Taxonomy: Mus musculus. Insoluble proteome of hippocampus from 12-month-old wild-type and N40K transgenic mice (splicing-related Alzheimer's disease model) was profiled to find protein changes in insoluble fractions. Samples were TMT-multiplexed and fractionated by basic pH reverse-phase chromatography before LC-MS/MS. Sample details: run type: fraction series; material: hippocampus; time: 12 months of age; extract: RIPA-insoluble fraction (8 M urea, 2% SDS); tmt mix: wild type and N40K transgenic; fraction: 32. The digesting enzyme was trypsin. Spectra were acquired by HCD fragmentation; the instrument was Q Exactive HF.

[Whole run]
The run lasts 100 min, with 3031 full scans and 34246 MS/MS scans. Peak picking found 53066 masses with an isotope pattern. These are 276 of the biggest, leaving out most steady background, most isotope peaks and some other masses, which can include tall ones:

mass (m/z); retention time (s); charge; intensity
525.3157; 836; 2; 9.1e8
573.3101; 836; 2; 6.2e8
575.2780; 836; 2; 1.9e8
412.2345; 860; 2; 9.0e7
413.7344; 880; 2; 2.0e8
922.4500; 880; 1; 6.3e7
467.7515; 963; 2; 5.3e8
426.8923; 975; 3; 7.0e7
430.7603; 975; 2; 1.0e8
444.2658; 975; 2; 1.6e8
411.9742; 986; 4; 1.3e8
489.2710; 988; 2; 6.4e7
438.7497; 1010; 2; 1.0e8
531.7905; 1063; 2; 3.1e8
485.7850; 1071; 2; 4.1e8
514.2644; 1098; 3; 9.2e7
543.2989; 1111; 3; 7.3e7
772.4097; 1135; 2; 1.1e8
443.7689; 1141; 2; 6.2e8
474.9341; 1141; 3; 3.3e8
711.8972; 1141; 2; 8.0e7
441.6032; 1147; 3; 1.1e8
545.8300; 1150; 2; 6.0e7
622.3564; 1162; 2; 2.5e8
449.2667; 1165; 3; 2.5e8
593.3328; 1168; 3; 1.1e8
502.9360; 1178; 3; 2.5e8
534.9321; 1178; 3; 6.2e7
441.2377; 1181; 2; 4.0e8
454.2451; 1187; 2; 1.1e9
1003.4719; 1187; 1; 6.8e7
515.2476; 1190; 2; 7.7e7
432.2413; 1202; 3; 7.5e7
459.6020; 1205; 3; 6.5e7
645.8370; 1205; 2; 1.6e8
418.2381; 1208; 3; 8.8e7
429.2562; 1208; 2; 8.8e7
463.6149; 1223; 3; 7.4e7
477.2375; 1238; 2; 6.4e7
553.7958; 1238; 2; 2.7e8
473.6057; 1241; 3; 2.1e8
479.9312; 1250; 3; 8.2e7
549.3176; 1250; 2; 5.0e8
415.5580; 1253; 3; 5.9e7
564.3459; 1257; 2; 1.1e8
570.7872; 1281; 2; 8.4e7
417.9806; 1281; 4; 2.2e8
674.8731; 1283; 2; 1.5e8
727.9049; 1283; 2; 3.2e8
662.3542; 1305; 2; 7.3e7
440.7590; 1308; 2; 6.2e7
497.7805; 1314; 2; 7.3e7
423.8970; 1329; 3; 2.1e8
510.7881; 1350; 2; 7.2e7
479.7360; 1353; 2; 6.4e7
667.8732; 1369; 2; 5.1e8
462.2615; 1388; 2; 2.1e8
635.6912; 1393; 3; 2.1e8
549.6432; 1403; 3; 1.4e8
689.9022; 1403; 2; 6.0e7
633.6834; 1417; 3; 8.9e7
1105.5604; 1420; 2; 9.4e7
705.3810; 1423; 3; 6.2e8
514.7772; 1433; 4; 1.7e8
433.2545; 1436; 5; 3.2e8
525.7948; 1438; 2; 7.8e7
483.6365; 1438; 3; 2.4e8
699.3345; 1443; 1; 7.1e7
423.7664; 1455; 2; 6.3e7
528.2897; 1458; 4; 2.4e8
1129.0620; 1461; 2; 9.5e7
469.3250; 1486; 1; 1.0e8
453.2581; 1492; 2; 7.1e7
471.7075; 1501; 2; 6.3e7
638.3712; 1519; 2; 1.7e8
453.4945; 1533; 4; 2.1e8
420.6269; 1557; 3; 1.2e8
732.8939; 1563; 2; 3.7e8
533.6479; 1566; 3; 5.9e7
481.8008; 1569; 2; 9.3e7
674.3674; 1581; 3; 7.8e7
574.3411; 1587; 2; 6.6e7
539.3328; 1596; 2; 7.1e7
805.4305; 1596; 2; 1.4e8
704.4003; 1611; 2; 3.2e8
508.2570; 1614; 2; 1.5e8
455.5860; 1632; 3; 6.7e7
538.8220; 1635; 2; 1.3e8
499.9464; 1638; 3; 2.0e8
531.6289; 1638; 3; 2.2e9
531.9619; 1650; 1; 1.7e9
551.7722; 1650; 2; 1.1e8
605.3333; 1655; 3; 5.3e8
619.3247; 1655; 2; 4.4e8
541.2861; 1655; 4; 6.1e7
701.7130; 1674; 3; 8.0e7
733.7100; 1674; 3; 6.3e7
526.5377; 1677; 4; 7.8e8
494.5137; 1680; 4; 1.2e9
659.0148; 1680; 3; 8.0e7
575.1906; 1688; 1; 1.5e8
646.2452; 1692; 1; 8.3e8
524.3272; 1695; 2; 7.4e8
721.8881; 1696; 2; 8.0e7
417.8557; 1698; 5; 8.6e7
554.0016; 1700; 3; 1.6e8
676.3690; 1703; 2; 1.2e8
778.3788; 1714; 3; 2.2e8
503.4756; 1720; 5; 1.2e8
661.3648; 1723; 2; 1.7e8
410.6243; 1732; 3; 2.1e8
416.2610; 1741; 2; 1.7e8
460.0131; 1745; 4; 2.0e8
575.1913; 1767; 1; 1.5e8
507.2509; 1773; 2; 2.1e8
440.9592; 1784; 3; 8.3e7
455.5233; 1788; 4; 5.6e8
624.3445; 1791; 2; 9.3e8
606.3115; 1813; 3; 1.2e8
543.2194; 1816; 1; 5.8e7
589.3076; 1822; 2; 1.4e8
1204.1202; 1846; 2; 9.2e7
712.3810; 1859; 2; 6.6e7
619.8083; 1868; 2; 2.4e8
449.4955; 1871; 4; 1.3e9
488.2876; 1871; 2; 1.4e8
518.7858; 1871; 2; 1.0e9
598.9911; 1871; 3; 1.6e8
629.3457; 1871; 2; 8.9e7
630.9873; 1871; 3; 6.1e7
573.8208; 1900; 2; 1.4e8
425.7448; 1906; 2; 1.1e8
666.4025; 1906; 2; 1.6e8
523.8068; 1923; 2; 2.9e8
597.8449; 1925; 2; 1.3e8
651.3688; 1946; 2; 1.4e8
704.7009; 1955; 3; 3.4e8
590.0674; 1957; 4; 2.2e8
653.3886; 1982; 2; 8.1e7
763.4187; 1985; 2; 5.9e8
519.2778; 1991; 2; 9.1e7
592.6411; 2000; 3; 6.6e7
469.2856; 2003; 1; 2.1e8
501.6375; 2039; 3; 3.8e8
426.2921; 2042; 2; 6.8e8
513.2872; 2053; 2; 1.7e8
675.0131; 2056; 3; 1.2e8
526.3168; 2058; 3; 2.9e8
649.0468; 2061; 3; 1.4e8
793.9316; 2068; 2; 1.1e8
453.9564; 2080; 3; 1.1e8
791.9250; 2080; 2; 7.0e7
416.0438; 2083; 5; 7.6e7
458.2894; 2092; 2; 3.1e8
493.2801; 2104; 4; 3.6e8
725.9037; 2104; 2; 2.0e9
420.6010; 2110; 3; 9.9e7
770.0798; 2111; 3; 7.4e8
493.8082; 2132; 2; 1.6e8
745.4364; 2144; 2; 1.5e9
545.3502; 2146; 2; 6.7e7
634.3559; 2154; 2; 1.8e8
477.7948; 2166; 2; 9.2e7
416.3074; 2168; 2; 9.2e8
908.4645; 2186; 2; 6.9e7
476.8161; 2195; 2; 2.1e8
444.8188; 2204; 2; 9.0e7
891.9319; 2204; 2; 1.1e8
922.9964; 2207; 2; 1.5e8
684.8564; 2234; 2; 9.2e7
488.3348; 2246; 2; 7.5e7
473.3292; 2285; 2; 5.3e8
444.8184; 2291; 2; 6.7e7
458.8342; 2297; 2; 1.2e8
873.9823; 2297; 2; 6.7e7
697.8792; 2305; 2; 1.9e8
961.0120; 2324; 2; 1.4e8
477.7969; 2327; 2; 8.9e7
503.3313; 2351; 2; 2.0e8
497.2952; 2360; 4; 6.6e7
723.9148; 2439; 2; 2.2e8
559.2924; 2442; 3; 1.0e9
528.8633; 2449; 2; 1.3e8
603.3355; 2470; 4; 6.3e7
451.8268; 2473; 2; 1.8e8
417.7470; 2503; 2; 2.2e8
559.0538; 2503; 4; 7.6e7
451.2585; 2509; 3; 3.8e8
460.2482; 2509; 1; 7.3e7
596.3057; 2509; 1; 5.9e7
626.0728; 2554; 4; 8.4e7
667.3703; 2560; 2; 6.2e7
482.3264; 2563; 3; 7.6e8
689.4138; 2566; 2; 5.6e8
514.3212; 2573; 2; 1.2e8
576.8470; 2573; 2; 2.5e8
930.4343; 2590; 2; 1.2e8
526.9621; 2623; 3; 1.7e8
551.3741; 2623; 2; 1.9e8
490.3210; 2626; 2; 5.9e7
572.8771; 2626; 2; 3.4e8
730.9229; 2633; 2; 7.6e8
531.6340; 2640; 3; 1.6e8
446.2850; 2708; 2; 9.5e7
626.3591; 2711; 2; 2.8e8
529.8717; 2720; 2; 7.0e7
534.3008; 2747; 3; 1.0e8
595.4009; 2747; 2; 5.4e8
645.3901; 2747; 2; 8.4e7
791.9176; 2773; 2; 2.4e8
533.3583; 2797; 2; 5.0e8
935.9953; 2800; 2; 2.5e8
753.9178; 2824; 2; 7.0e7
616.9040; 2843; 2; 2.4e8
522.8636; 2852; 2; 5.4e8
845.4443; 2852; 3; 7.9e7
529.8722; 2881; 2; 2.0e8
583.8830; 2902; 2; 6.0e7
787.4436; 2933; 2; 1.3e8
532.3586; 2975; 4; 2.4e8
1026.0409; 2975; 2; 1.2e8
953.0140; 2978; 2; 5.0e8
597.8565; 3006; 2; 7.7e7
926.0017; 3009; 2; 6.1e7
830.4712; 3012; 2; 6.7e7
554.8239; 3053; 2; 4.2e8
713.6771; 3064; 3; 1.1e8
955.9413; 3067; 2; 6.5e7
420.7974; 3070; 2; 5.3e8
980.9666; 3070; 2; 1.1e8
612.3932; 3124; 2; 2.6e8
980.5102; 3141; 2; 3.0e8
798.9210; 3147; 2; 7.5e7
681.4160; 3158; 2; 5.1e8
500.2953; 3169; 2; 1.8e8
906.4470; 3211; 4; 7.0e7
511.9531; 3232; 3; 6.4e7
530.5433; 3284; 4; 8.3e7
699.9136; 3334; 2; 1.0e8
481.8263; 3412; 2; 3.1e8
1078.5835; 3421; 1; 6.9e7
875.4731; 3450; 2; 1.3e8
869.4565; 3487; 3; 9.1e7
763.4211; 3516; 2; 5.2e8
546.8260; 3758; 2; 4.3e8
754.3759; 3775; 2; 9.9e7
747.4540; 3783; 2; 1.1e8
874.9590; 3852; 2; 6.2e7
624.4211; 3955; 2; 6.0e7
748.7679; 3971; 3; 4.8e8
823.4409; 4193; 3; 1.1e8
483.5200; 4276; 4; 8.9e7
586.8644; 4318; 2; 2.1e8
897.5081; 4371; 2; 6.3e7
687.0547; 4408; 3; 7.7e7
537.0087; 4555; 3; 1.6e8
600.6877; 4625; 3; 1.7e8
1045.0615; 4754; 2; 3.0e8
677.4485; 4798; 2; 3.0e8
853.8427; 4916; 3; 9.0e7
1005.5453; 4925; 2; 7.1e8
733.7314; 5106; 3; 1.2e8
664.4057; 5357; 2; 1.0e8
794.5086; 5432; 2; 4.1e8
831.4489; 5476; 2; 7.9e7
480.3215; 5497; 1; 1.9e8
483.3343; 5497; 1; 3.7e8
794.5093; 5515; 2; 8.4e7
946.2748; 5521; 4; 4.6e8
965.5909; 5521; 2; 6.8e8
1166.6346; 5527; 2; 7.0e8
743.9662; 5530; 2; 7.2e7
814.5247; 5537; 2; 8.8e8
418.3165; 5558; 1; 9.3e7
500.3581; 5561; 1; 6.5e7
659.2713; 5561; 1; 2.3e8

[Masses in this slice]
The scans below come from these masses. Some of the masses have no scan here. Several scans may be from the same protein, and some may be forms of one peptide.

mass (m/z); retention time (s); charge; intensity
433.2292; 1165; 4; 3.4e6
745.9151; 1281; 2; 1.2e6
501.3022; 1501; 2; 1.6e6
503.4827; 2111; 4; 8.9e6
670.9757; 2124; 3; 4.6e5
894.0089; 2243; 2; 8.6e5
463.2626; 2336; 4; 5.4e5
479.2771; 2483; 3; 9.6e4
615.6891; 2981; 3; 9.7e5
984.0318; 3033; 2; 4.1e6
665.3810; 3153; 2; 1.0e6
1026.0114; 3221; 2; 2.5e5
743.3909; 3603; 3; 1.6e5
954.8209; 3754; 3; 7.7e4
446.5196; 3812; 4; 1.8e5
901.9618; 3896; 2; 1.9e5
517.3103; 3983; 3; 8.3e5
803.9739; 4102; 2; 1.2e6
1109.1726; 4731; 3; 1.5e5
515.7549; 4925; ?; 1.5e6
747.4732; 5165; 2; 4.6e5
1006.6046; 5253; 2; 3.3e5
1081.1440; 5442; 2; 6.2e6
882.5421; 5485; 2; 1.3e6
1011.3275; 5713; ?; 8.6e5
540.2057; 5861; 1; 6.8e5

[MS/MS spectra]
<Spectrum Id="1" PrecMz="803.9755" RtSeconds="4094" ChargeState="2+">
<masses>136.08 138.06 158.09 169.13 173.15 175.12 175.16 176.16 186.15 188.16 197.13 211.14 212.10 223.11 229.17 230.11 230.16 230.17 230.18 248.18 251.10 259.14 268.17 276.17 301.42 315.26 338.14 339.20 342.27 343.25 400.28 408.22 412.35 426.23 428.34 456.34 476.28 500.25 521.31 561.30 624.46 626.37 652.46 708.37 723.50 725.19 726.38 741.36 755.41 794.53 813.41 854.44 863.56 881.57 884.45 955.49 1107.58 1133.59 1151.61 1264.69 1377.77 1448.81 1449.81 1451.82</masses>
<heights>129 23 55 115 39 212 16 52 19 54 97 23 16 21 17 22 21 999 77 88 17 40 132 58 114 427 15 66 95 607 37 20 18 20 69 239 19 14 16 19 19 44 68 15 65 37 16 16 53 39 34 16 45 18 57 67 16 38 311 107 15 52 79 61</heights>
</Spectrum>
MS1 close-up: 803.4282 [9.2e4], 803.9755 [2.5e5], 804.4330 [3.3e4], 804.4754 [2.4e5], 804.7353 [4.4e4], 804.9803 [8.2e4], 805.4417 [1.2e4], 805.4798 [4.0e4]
Marked peaks:
immonium Y	136.08
y1-NH3	158.09
internal PV-CO	169.13
y1	175.12
internal PV	197.13
internal LP	211.14
internal AAS-H2O	212.10
internal SY-CO	223.11
internal AAS	230.11
intact tag	230.17
internal SY	251.10
y2-NH3	259.14
internal PVA	268.17
y2	276.17
a1	315.26
internal SYS	338.14
internal PVAA	339.20
b1	343.25
internal PVAAS	426.23
a2	428.34
b2	456.34
y4	476.28
a4	624.46
b4	652.46
y6-H2O	708.37
b5	723.50
y6	726.38
b6	794.53
y7	813.41
b7-H2O	863.56
b7	881.57
y8	884.45
y9	955.49
y11-H2O	1133.59
y11	1151.61
y12	1264.69
Leading candidate: (tmt)-ILPVAASYSTVTR
Assignment confidence: 99%

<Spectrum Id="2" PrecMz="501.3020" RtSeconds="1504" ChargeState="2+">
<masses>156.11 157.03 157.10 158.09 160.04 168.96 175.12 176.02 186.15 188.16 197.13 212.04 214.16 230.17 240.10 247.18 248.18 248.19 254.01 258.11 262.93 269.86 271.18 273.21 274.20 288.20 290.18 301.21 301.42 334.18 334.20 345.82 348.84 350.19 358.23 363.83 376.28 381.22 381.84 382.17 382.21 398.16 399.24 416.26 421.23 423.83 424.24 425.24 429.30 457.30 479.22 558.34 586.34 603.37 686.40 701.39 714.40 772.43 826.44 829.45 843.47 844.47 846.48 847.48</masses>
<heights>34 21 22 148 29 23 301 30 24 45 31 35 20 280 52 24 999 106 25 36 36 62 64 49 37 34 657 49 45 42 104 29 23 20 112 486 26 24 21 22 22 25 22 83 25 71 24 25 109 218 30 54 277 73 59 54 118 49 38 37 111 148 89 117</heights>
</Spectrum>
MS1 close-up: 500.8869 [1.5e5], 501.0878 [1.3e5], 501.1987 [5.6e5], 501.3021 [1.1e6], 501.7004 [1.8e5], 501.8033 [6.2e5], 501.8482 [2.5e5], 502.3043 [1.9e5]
Marked peaks:
y1-NH3	158.09
y1	175.12
intact tag	230.17
y2-NH3	271.18
a1	273.21
y2	288.20
b1	301.21
b2	358.23
y3-NH3	399.24
y3	416.26
a3	429.30
b3	457.30
a4	558.34
b4	586.34
a5	686.40
y6	701.39
b5	714.40
Leading candidate: (tmt)-AGVEQLR
Assignment confidence: 99%

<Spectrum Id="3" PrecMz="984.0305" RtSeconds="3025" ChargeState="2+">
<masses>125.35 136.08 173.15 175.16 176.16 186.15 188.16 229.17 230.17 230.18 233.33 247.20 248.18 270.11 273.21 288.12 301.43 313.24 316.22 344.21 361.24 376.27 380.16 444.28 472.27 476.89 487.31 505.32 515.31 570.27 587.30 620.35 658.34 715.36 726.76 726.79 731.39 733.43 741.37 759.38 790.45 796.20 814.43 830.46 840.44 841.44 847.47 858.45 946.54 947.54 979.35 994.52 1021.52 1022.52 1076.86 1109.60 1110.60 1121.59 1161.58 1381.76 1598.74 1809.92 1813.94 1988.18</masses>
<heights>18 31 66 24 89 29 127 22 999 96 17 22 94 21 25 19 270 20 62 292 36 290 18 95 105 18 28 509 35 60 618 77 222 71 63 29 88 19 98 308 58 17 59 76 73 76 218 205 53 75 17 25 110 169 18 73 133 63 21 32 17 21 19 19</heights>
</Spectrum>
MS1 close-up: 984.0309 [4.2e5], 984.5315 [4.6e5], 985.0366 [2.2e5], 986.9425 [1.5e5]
Marked peaks:
immonium Y	136.08
intact tag	230.17
internal DAT-H2O	270.11
internal DAT	288.12
a1	316.22
b1	344.21
y1	376.27
a2	444.28
b2	472.27
y2-H2O	487.31
y2	505.32
b3-NH3	570.27
b3	587.30
y3	620.35
b4	658.34
a5	731.39
y4	733.43
b5-H2O	741.37
b5	759.38
y5	790.45
a6	830.46
b6-H2O	840.44
b6-H2O isotope	841.44
y6	847.47
b6	858.45
y7	946.54
b7	1021.52
y8	1109.60
Leading candidate: (tmt)-NQDATVYVGGLDEK(tmt)
Assignment confidence: 99%

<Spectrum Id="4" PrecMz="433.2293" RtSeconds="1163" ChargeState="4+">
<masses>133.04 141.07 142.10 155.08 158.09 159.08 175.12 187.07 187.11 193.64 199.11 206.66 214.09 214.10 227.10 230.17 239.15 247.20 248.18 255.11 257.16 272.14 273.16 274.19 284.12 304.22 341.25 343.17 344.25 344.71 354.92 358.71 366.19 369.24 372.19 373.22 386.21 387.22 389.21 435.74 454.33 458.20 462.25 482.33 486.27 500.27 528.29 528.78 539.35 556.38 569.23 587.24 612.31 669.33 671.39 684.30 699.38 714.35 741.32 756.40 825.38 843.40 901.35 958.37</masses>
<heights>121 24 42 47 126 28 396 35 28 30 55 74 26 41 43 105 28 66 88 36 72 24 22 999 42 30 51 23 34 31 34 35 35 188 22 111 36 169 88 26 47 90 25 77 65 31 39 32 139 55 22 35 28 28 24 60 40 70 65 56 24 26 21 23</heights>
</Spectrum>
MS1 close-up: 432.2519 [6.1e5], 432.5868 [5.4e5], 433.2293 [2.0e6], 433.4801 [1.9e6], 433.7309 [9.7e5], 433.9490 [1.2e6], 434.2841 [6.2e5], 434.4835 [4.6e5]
Marked peaks:
immonium C(cam)	133.04
internal GP	155.08
y1-NH3	158.09
internal EG-CO	159.08
y1	175.12
internal EG	187.07
b1 2+	193.64
internal PE-CO	199.11
internal PE	227.10
intact tag	230.17
y2-NH3	257.16
internal RD	272.14
y4 2+	273.16
y2	274.19
internal GPE	284.12
internal GER	343.17
b4 2+	358.71
y6 2+	366.19
y3-NH3	372.19
b5 2+	387.22
y3	389.21
b6 2+	435.74
internal GERD	458.20
b2-NH3	482.33
b7 2+	500.27
y4-NH3	528.29
b8 2+	528.78
b3-NH3	539.35
b3	556.38
internal PEGERD	684.30
b4-NH3	699.38
y6-NH3	714.35
b5-NH3	756.40
y7-NH3	843.40
Leading candidate: (tmt)-RLGC(cam)GPEGERDVR
Assignment confidence: 99%

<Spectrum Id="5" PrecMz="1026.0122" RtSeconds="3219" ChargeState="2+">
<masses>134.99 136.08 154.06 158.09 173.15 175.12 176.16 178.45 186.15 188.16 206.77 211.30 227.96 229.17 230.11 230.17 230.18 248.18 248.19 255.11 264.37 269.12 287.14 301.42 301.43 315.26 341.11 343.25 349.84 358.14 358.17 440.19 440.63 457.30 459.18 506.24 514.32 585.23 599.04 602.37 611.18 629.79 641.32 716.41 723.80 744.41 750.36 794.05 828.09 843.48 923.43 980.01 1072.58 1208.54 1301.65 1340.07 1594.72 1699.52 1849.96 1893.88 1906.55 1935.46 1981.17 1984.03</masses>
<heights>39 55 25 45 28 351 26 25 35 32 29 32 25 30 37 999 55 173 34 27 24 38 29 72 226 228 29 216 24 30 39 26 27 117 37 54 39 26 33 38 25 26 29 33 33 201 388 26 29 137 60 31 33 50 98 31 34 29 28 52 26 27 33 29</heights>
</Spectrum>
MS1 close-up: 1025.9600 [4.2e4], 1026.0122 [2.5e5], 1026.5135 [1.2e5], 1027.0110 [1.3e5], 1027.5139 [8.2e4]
Marked peaks:
y1-NH3	158.09
y1	175.12
internal TQ	230.11
intact tag	230.17
y2-NH3	287.14
a1	315.26
b1	343.25
internal QND	358.14
y3-NH3	358.17
b2	457.30
internal TQND	459.18
y4	506.24
b3	514.32
a5	716.41
b5	744.41
y6	750.36
b6	843.48
b8	1072.58
y10	1208.54
b10	1301.65
y14	1594.72
Leading candidate: (tmt)-INGTEVTQNDMIMAER
Assignment confidence: 99%

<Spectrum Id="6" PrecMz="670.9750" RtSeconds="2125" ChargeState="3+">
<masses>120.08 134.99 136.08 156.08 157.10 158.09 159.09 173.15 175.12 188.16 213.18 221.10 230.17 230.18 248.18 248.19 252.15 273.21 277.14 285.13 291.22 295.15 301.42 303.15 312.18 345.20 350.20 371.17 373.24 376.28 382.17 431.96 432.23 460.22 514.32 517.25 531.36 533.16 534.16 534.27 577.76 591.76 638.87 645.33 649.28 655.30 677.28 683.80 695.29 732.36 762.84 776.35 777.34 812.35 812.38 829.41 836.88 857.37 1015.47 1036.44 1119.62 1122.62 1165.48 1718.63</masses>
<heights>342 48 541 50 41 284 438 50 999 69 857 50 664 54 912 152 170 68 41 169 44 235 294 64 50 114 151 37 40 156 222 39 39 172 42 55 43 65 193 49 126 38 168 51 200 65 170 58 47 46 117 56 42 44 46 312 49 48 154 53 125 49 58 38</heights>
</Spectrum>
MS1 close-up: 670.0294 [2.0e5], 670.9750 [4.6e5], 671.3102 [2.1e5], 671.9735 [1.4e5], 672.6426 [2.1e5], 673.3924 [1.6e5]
Marked peaks:
immonium F	120.08
immonium Y	136.08
y1-NH3	158.09
immonium W	159.09
y1	175.12
intact tag	230.17
internal FH	285.13
y2-NH3	295.15
y2	312.18
b1	345.20
internal PSW	371.17
a2	432.23
b2	460.22
b3	517.25
b8 2+	591.76
y4	645.33
a4	649.28
internal PSWFH	655.30
b4	677.28
b10 2+	683.80
y5	732.36
y12 2+	776.35
y6-NH3	812.38
y6	829.41
y8	1015.47
b7-NH3	1036.44
b8-NH3	1165.48
Leading candidate: (tmt)-DDGC(cam)YRGEPSWFHR
Assignment confidence: 99%

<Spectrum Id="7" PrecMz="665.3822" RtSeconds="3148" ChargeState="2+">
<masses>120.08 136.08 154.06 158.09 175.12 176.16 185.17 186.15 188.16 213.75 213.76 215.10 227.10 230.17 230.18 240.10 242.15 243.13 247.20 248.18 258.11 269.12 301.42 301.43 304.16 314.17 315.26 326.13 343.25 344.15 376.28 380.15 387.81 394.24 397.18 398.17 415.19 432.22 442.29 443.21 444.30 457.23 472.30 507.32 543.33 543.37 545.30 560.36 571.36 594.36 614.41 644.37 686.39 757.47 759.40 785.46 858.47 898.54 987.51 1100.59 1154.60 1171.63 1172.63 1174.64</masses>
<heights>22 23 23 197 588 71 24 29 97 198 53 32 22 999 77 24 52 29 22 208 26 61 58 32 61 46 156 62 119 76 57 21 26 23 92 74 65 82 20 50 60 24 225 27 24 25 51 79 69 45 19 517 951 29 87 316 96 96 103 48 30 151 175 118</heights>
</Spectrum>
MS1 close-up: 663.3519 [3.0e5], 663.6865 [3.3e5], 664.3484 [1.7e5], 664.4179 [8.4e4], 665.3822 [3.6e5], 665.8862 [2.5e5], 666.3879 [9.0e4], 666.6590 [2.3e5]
Marked peaks:
y1-NH3	158.09
y1	175.12
internal VD	215.10
intact tag	230.17
internal QE-H2O	240.10
internal IQ	242.15
internal QE	258.11
y2	304.16
internal VDV	314.17
a1	315.26
internal EVD-H2O	326.13
b1	343.25
internal EVD	344.15
y3-NH3	415.19
y3	432.22
internal EVDV	443.21
a2	444.30
b2	472.30
a3	543.37
y4	545.30
b3	571.36
y5	644.37
b4	686.39
a5	757.47
y6	759.40
b5	785.46
y7	858.47
b6	898.54
y8	987.51
Leading candidate: (tmt)-LEVDVIQER
Assignment confidence: 99%

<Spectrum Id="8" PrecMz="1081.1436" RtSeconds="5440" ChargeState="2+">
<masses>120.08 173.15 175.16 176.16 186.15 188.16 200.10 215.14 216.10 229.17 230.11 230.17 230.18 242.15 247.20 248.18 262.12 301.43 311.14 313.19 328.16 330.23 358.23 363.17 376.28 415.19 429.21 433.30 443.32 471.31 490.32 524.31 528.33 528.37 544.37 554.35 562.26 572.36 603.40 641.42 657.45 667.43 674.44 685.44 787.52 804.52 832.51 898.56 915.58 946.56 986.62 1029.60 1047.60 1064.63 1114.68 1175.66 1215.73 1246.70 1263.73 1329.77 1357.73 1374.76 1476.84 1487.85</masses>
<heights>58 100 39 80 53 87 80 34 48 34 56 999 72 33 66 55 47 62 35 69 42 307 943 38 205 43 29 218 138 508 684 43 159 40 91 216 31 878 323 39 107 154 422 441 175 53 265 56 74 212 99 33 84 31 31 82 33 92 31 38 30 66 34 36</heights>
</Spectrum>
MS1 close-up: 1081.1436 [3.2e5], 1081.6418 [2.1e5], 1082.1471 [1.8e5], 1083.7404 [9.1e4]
Marked peaks:
immonium F	120.08
internal QA	200.10
internal LT	215.14
internal NT	216.10
internal TQ	230.11
intact tag	230.17
internal QI	242.15
internal FN	262.12
internal AQI	313.19
internal QAQ	328.16
a1	330.23
b1	358.23
internal FNT	363.17
y1	376.28
internal NTQA	415.19
internal TQAQ	429.21
y2	433.30
a2	443.32
b2	471.31
y3	490.32
a3	544.37
b3-H2O	554.35
b3	572.36
y4	603.40
a4	657.45
b4-H2O	667.43
y5	674.44
b4	685.44
y6	787.52
a5	804.52
b5	832.51
y7-NH3	898.56
y7	915.58
b6	946.56
y8	986.62
b7-H2O	1029.60
b7	1047.60
y9	1114.68
b8	1175.66
y10	1215.73
b9	1246.70
y11	1329.77
b10-NH3	1357.73
b10	1374.76
y12	1476.84
b11	1487.85
Leading candidate: (tmt)-QLTIFNTQAQIAIGGK(tmt)
Assignment confidence: 99%

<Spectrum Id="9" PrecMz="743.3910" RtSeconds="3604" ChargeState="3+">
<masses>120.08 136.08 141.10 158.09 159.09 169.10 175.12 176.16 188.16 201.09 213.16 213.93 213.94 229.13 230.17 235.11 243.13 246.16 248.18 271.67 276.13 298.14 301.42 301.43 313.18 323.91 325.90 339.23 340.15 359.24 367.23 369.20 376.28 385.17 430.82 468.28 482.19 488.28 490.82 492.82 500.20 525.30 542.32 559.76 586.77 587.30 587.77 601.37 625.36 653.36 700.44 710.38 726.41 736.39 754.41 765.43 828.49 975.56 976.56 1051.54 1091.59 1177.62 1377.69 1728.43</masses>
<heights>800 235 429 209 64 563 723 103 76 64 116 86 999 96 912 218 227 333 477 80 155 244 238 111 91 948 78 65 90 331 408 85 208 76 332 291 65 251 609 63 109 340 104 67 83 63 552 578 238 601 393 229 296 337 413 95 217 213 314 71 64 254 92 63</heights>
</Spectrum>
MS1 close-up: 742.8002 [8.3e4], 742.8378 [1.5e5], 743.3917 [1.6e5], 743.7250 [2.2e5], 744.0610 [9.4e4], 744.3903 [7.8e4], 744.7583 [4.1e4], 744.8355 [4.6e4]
Marked peaks:
immonium F	120.08
internal PA-CO	141.10
y1-NH3	158.09
internal PA	169.10
y1	175.12
internal AE	201.09
internal VL	213.16
y2-NH3	229.13
intact tag	230.17
internal LE	243.13
y2	246.16
internal FQ	276.13
internal PAE	298.14
a1	339.23
y3	359.24
b1	367.23
internal PAES	385.17
b2	468.28
y4	488.28
internal PAESD	500.20
b3	525.30
y5	601.37
a4	625.36
b4	653.36
y6	700.44
a5	726.41
b5-H2O	736.39
b5	754.41
y7	828.49
y8	975.56
b8	1051.54
y10	1177.62
y12	1377.69
Leading candidate: (tmt)-HTGQTPAESDFQVLEIAR
Assignment confidence: 99%

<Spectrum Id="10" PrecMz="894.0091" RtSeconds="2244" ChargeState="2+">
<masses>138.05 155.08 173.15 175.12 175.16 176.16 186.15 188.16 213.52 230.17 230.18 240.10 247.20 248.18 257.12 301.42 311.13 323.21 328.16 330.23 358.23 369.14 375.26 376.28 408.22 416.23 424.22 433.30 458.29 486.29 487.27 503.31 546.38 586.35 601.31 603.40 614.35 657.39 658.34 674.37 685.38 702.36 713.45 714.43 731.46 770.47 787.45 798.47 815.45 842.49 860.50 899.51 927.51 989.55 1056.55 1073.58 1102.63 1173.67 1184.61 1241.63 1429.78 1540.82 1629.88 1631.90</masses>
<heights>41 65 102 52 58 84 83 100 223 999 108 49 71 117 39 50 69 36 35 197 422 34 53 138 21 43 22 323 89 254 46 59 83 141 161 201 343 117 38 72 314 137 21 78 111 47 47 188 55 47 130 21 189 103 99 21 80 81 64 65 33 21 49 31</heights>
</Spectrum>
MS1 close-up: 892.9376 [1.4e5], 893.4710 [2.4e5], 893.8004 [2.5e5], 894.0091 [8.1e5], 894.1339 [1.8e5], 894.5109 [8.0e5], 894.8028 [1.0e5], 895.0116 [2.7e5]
Marked peaks:
intact tag	230.17
internal QQ	257.12
internal QQA	328.16
a1	330.23
b1	358.23
y1	376.28
y2	433.30
a2	458.29
b2	486.29
y3	546.38
a3	586.35
y4	603.40
b3	614.35
a4	657.39
b4	685.38
y5-NH3	714.43
y5	731.46
a5	770.47
b5	798.47
y6-H2O	842.49
y6	860.50
a6	899.51
b6	927.51
y7	989.55
b7	1056.55
y8	1102.63
y9	1173.67
b8	1184.61
b9	1241.63
y11	1429.78
Leading candidate: (tmt)-QQQALEEQGLGK(tmt)
Assignment confidence: 99%

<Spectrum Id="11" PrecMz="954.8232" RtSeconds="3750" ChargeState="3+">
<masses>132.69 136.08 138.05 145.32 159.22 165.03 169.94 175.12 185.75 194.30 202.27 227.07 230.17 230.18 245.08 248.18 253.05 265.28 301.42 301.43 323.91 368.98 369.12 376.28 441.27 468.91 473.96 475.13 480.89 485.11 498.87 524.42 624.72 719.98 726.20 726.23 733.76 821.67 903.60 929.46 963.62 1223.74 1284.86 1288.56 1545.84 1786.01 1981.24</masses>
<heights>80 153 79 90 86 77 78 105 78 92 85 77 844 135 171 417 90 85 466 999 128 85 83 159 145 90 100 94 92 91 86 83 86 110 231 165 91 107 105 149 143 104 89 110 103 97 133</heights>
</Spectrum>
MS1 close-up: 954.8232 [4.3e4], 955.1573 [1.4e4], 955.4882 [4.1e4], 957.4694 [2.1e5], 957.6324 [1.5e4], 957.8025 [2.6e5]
Marked peaks: no ion series assigned
Leading candidate: unassigned

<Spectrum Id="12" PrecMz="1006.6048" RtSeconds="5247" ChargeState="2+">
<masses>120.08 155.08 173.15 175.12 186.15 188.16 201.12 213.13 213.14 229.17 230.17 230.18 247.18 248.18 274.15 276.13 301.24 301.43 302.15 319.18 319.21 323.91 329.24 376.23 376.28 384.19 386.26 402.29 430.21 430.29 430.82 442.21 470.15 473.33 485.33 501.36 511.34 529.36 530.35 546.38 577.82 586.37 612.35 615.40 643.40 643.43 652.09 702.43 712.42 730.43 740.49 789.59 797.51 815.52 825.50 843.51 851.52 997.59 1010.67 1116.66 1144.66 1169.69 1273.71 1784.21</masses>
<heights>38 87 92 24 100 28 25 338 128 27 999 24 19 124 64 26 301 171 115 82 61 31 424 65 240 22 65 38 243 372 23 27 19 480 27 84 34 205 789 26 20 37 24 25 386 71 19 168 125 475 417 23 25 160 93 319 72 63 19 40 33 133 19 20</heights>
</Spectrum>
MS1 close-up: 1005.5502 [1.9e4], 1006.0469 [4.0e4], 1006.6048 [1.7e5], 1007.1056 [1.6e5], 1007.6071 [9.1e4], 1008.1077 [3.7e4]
Marked peaks:
immonium F	120.08
internal PG	155.08
internal TV	201.12
intact tag	230.17
internal FQ	276.13
a1	301.24
internal PGF	302.15
b1	329.24
y1	376.28
a2	402.29
internal PGFQ	430.21
b2	430.29
y2	473.33
a3	501.36
b3-H2O	511.34
b3	529.36
y3	530.35
a4	615.40
b4	643.40
y4	643.43
a5	702.43
b5-H2O	712.42
b5	730.43
y5	740.49
a6	815.52
b6-H2O	825.50
b6	843.51
y6-NH3	851.52
b8	997.59
a9	1116.66
b9	1144.66
y9	1169.69
Leading candidate: (tmt)-VTVNSLPGFQPIGPK(tmt)
Assignment confidence: 99%

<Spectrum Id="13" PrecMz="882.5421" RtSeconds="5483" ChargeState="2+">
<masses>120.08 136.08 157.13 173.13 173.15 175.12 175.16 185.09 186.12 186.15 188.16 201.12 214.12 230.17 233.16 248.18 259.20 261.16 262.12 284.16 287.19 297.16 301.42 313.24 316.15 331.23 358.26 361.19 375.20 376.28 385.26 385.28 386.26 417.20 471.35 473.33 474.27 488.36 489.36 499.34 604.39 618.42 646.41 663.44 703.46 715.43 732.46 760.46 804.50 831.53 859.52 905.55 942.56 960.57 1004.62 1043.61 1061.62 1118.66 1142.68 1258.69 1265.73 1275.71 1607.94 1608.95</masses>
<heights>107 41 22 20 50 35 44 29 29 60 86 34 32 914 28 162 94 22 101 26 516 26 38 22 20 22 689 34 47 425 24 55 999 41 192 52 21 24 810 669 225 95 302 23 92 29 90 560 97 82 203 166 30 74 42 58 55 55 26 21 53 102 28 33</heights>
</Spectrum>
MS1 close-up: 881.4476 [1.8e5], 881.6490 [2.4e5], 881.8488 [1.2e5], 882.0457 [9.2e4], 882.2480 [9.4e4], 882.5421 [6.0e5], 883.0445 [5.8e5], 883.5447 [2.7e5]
Marked peaks:
immonium F	120.08
internal VT-CO	173.13
internal NV-CO	186.12
internal VT	201.12
internal NV	214.12
intact tag	230.17
internal IF-CO	233.16
a1	259.20
internal IF	261.16
internal FN	262.12
b1	287.19
internal TVD	316.15
a2	358.26
internal FNV	361.19
internal IFN	375.20
y1	376.28
b2	386.26
internal TTVD	417.20
a3	471.35
internal VIFN	474.27
y2	489.36
b3	499.34
y3	604.39
a4	618.42
b4	646.41
y4	703.46
a5	732.46
b5	760.46
y5	804.50
a6	831.53
b6	859.52
y6	905.55
b7-H2O	942.56
b7	960.57
y7	1004.62
b8-H2O	1043.61
b8	1061.62
y8	1118.66
b9-H2O	1142.68
b10-NH3	1258.69
y9	1265.73
b10	1275.71
Leading candidate: (tmt)-GVIFNVTTVDLK(tmt)
Assignment confidence: 99%

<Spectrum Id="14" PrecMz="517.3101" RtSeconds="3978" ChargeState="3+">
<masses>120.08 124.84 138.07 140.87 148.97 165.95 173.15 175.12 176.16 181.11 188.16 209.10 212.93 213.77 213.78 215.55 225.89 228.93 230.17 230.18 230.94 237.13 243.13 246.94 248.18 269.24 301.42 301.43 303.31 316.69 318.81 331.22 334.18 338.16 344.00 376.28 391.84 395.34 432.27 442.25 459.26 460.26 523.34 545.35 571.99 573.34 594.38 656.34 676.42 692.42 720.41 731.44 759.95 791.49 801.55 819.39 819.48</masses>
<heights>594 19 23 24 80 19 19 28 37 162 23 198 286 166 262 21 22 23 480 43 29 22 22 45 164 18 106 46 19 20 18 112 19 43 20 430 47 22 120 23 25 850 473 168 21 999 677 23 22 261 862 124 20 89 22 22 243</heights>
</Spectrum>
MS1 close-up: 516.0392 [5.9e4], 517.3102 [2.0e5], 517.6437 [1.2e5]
Marked peaks:
immonium F	120.08
internal HA-CO	181.11
internal HA	209.10
intact tag	230.17
internal VH	237.13
internal EL	243.13
b1	331.22
y1	376.28
a2	432.27
b2-H2O	442.25
b2	460.26
y2	523.34
a3	545.35
b3	573.34
y3	594.38
a4	692.42
b4	720.41
y4	731.44
a5	791.49
b5	819.48
Leading candidate: (tmt)-TELFVHAFK(tmt)
Assignment confidence: 99%

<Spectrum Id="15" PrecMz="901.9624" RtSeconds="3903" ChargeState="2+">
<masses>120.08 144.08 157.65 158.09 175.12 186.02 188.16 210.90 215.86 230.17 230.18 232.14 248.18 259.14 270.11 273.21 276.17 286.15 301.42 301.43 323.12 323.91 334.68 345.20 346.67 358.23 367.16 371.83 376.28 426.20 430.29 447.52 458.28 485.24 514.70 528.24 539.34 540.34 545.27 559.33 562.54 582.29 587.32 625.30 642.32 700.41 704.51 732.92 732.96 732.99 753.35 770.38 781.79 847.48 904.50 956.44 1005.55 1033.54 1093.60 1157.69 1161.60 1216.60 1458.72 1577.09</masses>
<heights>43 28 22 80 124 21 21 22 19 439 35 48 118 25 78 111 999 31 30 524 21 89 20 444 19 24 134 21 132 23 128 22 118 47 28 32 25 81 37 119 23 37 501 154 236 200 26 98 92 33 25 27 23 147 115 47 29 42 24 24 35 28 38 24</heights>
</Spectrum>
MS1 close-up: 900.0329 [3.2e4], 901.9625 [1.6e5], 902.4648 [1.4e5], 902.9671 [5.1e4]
Marked peaks:
immonium F	120.08
y1-NH3	158.09
y1	175.12
intact tag	230.17
y2-NH3	259.14
internal PGD	270.11
y2	276.17
b1	345.20
internal PPGD	367.16
a2	430.29
b2	458.28
y5-NH3	528.24
y5	545.27
a3	559.33
b3	587.32
y6-NH3	625.30
y6	642.32
b4	700.41
y7-NH3	753.35
y7	770.38
b5	847.48
b6	904.50
y9	956.44
a7	1005.55
b7	1033.54
b8	1161.60
y11	1216.60
y13	1458.72
Leading candidate: (tmt)-DLELFGEQPPGDTR
Assignment confidence: 99%

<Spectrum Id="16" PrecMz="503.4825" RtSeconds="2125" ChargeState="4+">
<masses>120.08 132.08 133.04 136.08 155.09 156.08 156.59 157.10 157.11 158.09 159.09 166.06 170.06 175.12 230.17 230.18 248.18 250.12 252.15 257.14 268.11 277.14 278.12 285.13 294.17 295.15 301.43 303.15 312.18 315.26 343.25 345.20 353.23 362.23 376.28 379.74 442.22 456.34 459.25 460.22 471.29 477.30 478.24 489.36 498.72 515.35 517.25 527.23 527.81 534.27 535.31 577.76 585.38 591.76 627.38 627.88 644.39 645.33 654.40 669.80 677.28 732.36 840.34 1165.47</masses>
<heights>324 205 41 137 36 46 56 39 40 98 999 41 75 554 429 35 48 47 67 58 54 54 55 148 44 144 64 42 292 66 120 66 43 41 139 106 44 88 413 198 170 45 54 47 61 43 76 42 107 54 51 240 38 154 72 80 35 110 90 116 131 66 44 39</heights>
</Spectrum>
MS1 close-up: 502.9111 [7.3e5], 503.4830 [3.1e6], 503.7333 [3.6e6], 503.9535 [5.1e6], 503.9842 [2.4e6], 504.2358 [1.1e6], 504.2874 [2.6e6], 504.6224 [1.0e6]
Same neutral mass as scan 6, in a different charge state and at about the same time. Recurring here: that scan's b2, b3, b4, b8 2+, y1, y2, y4 and y5.
Marked peaks:
immonium F	120.08
immonium C(cam)	133.04
immonium Y	136.08
y2 2+	156.59
y1-H2O	157.11
y1-NH3	158.09
immonium W	159.09
y1	175.12
intact tag	230.17
internal FH-CO	257.14
y6 3+	277.14
internal FH	285.13
y2-H2O	294.17
y2-NH3	295.15
y2	312.18
b1	345.20
y3	459.25
b2	460.22
b6 2+	498.72
b3	517.25
b7 2+	527.23
b8 2+	591.76
y4	645.33
b4	677.28
y5	732.36
b5	840.34
b8-NH3	1165.47
Leading candidate: (tmt)-DDGC(cam)YRGEPSWFHR
Assignment confidence: 99%

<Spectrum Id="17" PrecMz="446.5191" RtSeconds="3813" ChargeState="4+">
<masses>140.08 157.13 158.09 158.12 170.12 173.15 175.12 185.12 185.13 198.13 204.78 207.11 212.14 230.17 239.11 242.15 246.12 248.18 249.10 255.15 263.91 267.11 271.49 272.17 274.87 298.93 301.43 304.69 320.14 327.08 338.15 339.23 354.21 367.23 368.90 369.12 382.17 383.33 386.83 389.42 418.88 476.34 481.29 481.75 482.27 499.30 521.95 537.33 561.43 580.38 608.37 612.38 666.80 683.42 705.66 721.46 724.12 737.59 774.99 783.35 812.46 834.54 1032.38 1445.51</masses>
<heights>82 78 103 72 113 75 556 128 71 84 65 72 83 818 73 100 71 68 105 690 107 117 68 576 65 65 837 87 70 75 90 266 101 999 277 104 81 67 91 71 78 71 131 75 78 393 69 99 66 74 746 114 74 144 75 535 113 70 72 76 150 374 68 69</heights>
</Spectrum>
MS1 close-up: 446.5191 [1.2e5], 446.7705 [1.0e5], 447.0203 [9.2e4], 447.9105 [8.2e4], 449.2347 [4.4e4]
Marked peaks:
internal AL-CO	157.13
y1-NH3	158.09
y1	175.12
internal AL	185.13
intact tag	230.17
internal HE-CO	239.11
internal IQ	242.15
internal HE-H2O	249.10
y2-NH3	255.15
internal HE	267.11
y2	272.17
b4 2+	304.69
internal HEA-H2O	320.14
internal HEA	338.15
a1	339.23
y3-NH3	354.21
b1	367.23
y4-H2O	481.29
y4-NH3	482.27
y4	499.30
b3	537.33
a4	580.38
b4	608.37
y5	612.38
y6	683.42
b5	721.46
y7	812.46
b6	834.54
Leading candidate: (tmt)-HLGALLHEAIQVPR
Assignment confidence: 99%

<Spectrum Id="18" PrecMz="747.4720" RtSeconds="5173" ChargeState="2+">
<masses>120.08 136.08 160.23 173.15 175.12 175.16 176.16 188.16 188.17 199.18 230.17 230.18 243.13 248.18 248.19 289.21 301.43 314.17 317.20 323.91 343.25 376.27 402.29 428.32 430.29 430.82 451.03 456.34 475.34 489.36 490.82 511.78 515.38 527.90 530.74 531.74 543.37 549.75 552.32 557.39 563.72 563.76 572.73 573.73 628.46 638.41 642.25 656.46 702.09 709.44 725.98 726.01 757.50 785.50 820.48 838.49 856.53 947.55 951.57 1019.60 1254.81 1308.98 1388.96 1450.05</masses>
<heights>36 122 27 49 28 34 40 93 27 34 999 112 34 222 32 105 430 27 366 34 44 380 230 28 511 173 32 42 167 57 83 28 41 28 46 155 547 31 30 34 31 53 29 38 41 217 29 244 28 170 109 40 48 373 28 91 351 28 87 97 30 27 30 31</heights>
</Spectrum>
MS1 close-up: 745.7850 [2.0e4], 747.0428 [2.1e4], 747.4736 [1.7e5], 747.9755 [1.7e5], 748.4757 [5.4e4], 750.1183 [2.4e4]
Marked peaks:
immonium Y	136.08
intact tag	230.17
internal LE	243.13
a1	289.21
internal LEA	314.17
b1	317.20
y1	376.27
a2	402.29
b2	430.29
y2	475.34
a3	515.38
b3	543.37
a4	628.46
y3	638.41
b4	656.46
y4	709.44
a5	757.50
b5	785.50
y5-H2O	820.48
y5	838.49
b6	856.53
y6	951.57
b7	1019.60
Leading candidate: (tmt)-SLLLEAYVK(tmt)
Assignment confidence: 99%

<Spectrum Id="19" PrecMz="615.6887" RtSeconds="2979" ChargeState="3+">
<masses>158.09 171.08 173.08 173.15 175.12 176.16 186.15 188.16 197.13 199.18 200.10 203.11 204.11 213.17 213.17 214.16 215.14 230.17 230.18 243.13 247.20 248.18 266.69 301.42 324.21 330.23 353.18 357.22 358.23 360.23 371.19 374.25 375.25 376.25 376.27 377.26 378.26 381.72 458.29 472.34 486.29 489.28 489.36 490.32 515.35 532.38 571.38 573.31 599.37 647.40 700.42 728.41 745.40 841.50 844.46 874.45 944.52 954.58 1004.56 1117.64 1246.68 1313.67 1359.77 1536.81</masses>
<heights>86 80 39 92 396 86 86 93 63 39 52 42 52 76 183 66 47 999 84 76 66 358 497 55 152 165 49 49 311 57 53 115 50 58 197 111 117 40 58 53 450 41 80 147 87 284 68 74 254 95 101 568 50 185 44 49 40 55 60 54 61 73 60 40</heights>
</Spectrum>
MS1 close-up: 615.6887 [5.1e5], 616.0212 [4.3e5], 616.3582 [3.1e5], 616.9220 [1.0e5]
Marked peaks:
y1-NH3	158.09
y1	175.12
internal LE-CO	215.14
intact tag	230.17
internal LE	243.13
y2 2+	266.69
y3 2+	324.21
a1	330.23
internal QLE-H2O	353.18
b1	358.23
internal QLE	371.19
y4 2+	381.72
a2	458.29
b2	486.29
y2-NH3	515.35
y2	532.38
a3	571.38
b3	599.37
y3	647.40
a4	700.42
b4	728.41
y4-NH3	745.40
b5	841.50
y5-NH3	874.45
b6	954.58
y6	1004.56
y7	1117.64
y8	1246.68
b9	1313.67
y9	1359.77
Leading candidate: (tmt)-QQLELLEDDK(tmt)R
Assignment confidence: 99%

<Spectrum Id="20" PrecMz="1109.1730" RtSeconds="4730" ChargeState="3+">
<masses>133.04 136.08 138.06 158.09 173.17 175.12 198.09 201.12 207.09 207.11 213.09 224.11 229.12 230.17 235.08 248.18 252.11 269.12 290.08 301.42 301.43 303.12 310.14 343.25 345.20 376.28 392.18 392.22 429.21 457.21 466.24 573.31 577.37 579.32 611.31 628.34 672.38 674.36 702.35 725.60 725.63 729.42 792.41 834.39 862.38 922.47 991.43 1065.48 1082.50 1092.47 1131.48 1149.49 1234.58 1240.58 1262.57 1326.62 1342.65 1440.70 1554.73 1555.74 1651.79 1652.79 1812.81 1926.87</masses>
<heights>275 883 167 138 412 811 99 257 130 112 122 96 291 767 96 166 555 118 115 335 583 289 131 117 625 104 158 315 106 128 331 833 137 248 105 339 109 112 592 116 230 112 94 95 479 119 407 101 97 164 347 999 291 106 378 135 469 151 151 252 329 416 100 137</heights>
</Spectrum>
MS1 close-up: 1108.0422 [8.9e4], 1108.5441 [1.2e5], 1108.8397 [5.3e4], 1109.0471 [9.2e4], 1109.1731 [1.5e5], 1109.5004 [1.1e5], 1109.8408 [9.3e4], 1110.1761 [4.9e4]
Marked peaks:
immonium C(cam)	133.04
y1-NH3	158.09
y1	175.12
internal ID-CO	201.12
internal PD	213.09
internal HN-CO	224.11
internal ID	229.12
intact tag	230.17
internal HN	252.11
internal EC(cam)	290.08
internal PPD	310.14
b1	345.20
internal PPDF	457.21
y4	466.24
b3	573.31
y5	579.32
a4	674.36
b4	702.35
a5	834.39
b5	862.38
y8	922.47
b6	991.43
y9	1082.50
b7	1092.47
b8-H2O	1131.48
b8	1149.49
a9	1234.58
b9	1262.57
y11	1342.65
y13	1554.73
y13 isotope	1555.74
y14	1651.79
y14 isotope	1652.79
Leading candidate: (tmt)-DIDEC(cam)ETGIHNC(cam)PPDFIC(cam)QNTLGSFR isolated at M+1
Assignment confidence: 90%
Other possibilities: (tmt)-DIDEC(cam)ETGIHN(deam)C(cam)PPDFIC(cam)QNTLGSFR, 5%

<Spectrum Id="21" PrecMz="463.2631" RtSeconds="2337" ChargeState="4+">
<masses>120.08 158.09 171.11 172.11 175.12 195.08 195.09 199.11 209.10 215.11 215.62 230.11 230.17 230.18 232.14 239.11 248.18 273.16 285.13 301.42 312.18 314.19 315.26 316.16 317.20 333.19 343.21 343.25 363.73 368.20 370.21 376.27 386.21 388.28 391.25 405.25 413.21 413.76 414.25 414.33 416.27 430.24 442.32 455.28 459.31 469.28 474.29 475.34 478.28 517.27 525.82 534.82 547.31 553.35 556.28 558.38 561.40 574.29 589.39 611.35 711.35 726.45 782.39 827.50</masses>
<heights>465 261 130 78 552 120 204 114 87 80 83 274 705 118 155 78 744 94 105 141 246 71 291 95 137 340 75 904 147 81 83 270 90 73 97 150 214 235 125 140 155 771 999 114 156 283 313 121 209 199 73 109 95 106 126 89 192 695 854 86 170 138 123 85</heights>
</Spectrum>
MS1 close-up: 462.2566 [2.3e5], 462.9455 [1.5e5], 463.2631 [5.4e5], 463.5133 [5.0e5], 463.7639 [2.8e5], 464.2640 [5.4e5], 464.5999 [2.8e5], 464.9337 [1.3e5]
Marked peaks:
immonium F	120.08
y1-NH3	158.09
internal PT-CO	171.11
y1	175.12
internal HG	195.09
internal PT	199.11
internal AH	209.10
y2-NH3	215.11
y4 2+	215.62
internal TQ	230.11
intact tag	230.17
y2	232.14
internal HT	239.11
internal FH	285.13
a1	315.26
y3-NH3	316.16
y3	333.19
b1	343.25
b4 2+	363.73
b5-H2O 2+	405.25
y4-NH3	413.21
b5 2+	414.25
a2	414.33
y4	430.24
b2	442.32
b6-H2O 2+	469.28
b6 2+	478.28
y5	517.27
b7-H2O 2+	525.82
b7 2+	534.82
y6-H2O	556.28
a3	561.40
y6	574.29
b3	589.39
y7	711.35
b4	726.45
y8	782.39
b5	827.50
Leading candidate: (tmt)-LVFHTQLAHGSPTGR
Assignment confidence: 99%

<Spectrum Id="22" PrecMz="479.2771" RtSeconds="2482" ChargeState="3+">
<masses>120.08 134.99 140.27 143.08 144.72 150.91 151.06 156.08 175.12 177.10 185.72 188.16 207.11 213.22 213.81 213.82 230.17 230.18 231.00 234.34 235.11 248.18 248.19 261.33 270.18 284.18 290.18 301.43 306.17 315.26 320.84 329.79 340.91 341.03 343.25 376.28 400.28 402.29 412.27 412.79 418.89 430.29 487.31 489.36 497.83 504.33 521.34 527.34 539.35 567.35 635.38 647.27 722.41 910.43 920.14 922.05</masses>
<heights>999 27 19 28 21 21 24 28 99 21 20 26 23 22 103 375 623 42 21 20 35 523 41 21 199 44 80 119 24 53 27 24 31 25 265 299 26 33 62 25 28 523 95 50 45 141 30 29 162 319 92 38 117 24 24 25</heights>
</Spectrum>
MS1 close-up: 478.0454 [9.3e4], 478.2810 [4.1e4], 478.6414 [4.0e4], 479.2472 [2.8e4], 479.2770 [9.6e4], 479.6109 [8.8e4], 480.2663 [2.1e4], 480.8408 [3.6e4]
Marked peaks:
immonium F	120.08
internal FS-CO	207.11
intact tag	230.17
internal FS	235.11
b3 2+	284.18
a1	315.26
b1	343.25
y1	376.28
a2	402.29
b2-H2O	412.27
b2	430.29
y2-NH3	487.31
y2	504.33
a3	539.35
b3	567.35
y3	635.38
y4	722.41
Leading candidate: (tmt)-LSHFSMQK(tmt)
Assignment confidence: 99%

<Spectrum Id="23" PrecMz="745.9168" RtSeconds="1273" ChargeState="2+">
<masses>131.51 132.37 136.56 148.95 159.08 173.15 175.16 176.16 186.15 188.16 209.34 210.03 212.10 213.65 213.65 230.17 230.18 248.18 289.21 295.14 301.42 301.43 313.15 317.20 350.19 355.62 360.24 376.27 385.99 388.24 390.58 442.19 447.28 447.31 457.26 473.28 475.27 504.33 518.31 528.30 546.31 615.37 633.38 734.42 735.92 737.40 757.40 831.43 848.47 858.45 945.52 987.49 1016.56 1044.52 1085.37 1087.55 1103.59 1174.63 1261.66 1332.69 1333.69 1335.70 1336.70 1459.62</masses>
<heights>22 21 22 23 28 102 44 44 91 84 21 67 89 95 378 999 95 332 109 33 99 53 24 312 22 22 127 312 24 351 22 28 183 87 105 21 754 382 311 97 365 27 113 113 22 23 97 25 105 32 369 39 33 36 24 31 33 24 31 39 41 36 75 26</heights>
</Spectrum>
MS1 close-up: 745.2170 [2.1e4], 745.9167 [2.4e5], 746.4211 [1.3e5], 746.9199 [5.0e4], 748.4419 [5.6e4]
Marked peaks:
internal AS	159.08
internal PN	212.10
intact tag	230.17
a1	289.21
internal PNT-H2O	295.14
internal PNT	313.15
b1	317.20
a2	360.24
y1	376.27
b2	388.24
internal PNTE	442.19
a3	447.28
y2	447.31
b3-H2O	457.26
b3	475.27
y3	504.33
a4	518.31
b4-H2O	528.30
b4	546.31
y4-H2O	615.37
y4	633.38
y5	734.42
parent-NH3 2+	737.40
b6	757.40
y6-NH3	831.43
y6	848.47
b7	858.45
y7	945.52
b8	987.49
y8	1016.56
b9	1044.52
y9	1103.59
y10	1174.63
Leading candidate: (tmt)-SASAPNTEGAK(tmt)
Assignment confidence: 99%

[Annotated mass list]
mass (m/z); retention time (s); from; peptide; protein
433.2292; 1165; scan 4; (tmt)-RLGC(cam)GPEGERDVR; Prkca
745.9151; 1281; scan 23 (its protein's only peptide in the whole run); (tmt)-SASAPNTEGAK(tmt); Nav3 (rests on one peptide)
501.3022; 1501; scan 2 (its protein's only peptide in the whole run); (tmt)-AGVEQLR; Ptpmt1 (rests on one peptide)
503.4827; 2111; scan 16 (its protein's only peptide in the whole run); (tmt)-DDGC(cam)YRGEPSWFHR; Tagln3 (rests on one peptide)
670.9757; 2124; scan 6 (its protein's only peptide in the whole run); (tmt)-DDGC(cam)YRGEPSWFHR; Tagln3 (rests on one peptide)
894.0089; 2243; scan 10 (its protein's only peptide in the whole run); (tmt)-QQQALEEQGLGK(tmt); Camsap1 (rests on one peptide)
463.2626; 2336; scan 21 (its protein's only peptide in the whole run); (tmt)-LVFHTQLAHGSPTGR; Gipc1 (rests on one peptide)
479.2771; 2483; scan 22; (tmt)-LSHFSMQK(tmt); Lrrc49
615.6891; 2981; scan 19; (tmt)-QQLELLEDDK(tmt)R; Shtn1
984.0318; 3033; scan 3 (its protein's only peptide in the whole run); (tmt)-NQDATVYVGGLDEK(tmt); Sf3b4 (rests on one peptide)
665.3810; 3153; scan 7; (tmt)-LEVDVIQER; Hmg20a
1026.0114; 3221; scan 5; (tmt)-INGTEVTQNDMIMAER; Lrrc49
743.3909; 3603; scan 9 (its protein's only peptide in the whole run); (tmt)-HTGQTPAESDFQVLEIAR; Farp2 (rests on one peptide)
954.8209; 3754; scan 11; unlabelled; -
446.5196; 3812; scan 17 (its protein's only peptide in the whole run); (tmt)-HLGALLHEAIQVPR; Drp2 (rests on one peptide)
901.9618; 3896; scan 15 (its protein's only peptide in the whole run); (tmt)-DLELFGEQPPGDTR; Strada (rests on one peptide)
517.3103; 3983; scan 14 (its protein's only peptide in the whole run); (tmt)-TELFVHAFK(tmt); Inpp4b (rests on one peptide)
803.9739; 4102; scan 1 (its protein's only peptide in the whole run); (tmt)-ILPVAASYSTVTR; Tubgcp2 (rests on one peptide)
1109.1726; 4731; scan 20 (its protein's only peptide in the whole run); (tmt)-DIDEC(cam)ETGIHNC(cam)PPDFIC(cam)QNTLGSFR isolated at M+1; Fbln1 (rests on one peptide)
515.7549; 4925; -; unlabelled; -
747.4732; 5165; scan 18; (tmt)-SLLLEAYVK(tmt); Cnot1
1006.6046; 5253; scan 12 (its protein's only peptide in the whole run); (tmt)-VTVNSLPGFQPIGPK(tmt); Pcp2 (rests on one peptide)
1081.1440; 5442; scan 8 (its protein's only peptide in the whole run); (tmt)-QLTIFNTQAQIAIGGK(tmt); Nrxn3 (rests on one peptide)
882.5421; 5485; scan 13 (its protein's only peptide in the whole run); (tmt)-GVIFNVTTVDLK(tmt); Clic6 (rests on one peptide)
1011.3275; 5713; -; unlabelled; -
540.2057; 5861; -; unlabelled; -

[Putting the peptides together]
- Scans 5 and 22: 2 peptides of Leucine-rich repeat-containing protein 49 (Lrrc49, Q91YK0). These scans cover residues 519-542 of its 686 residues.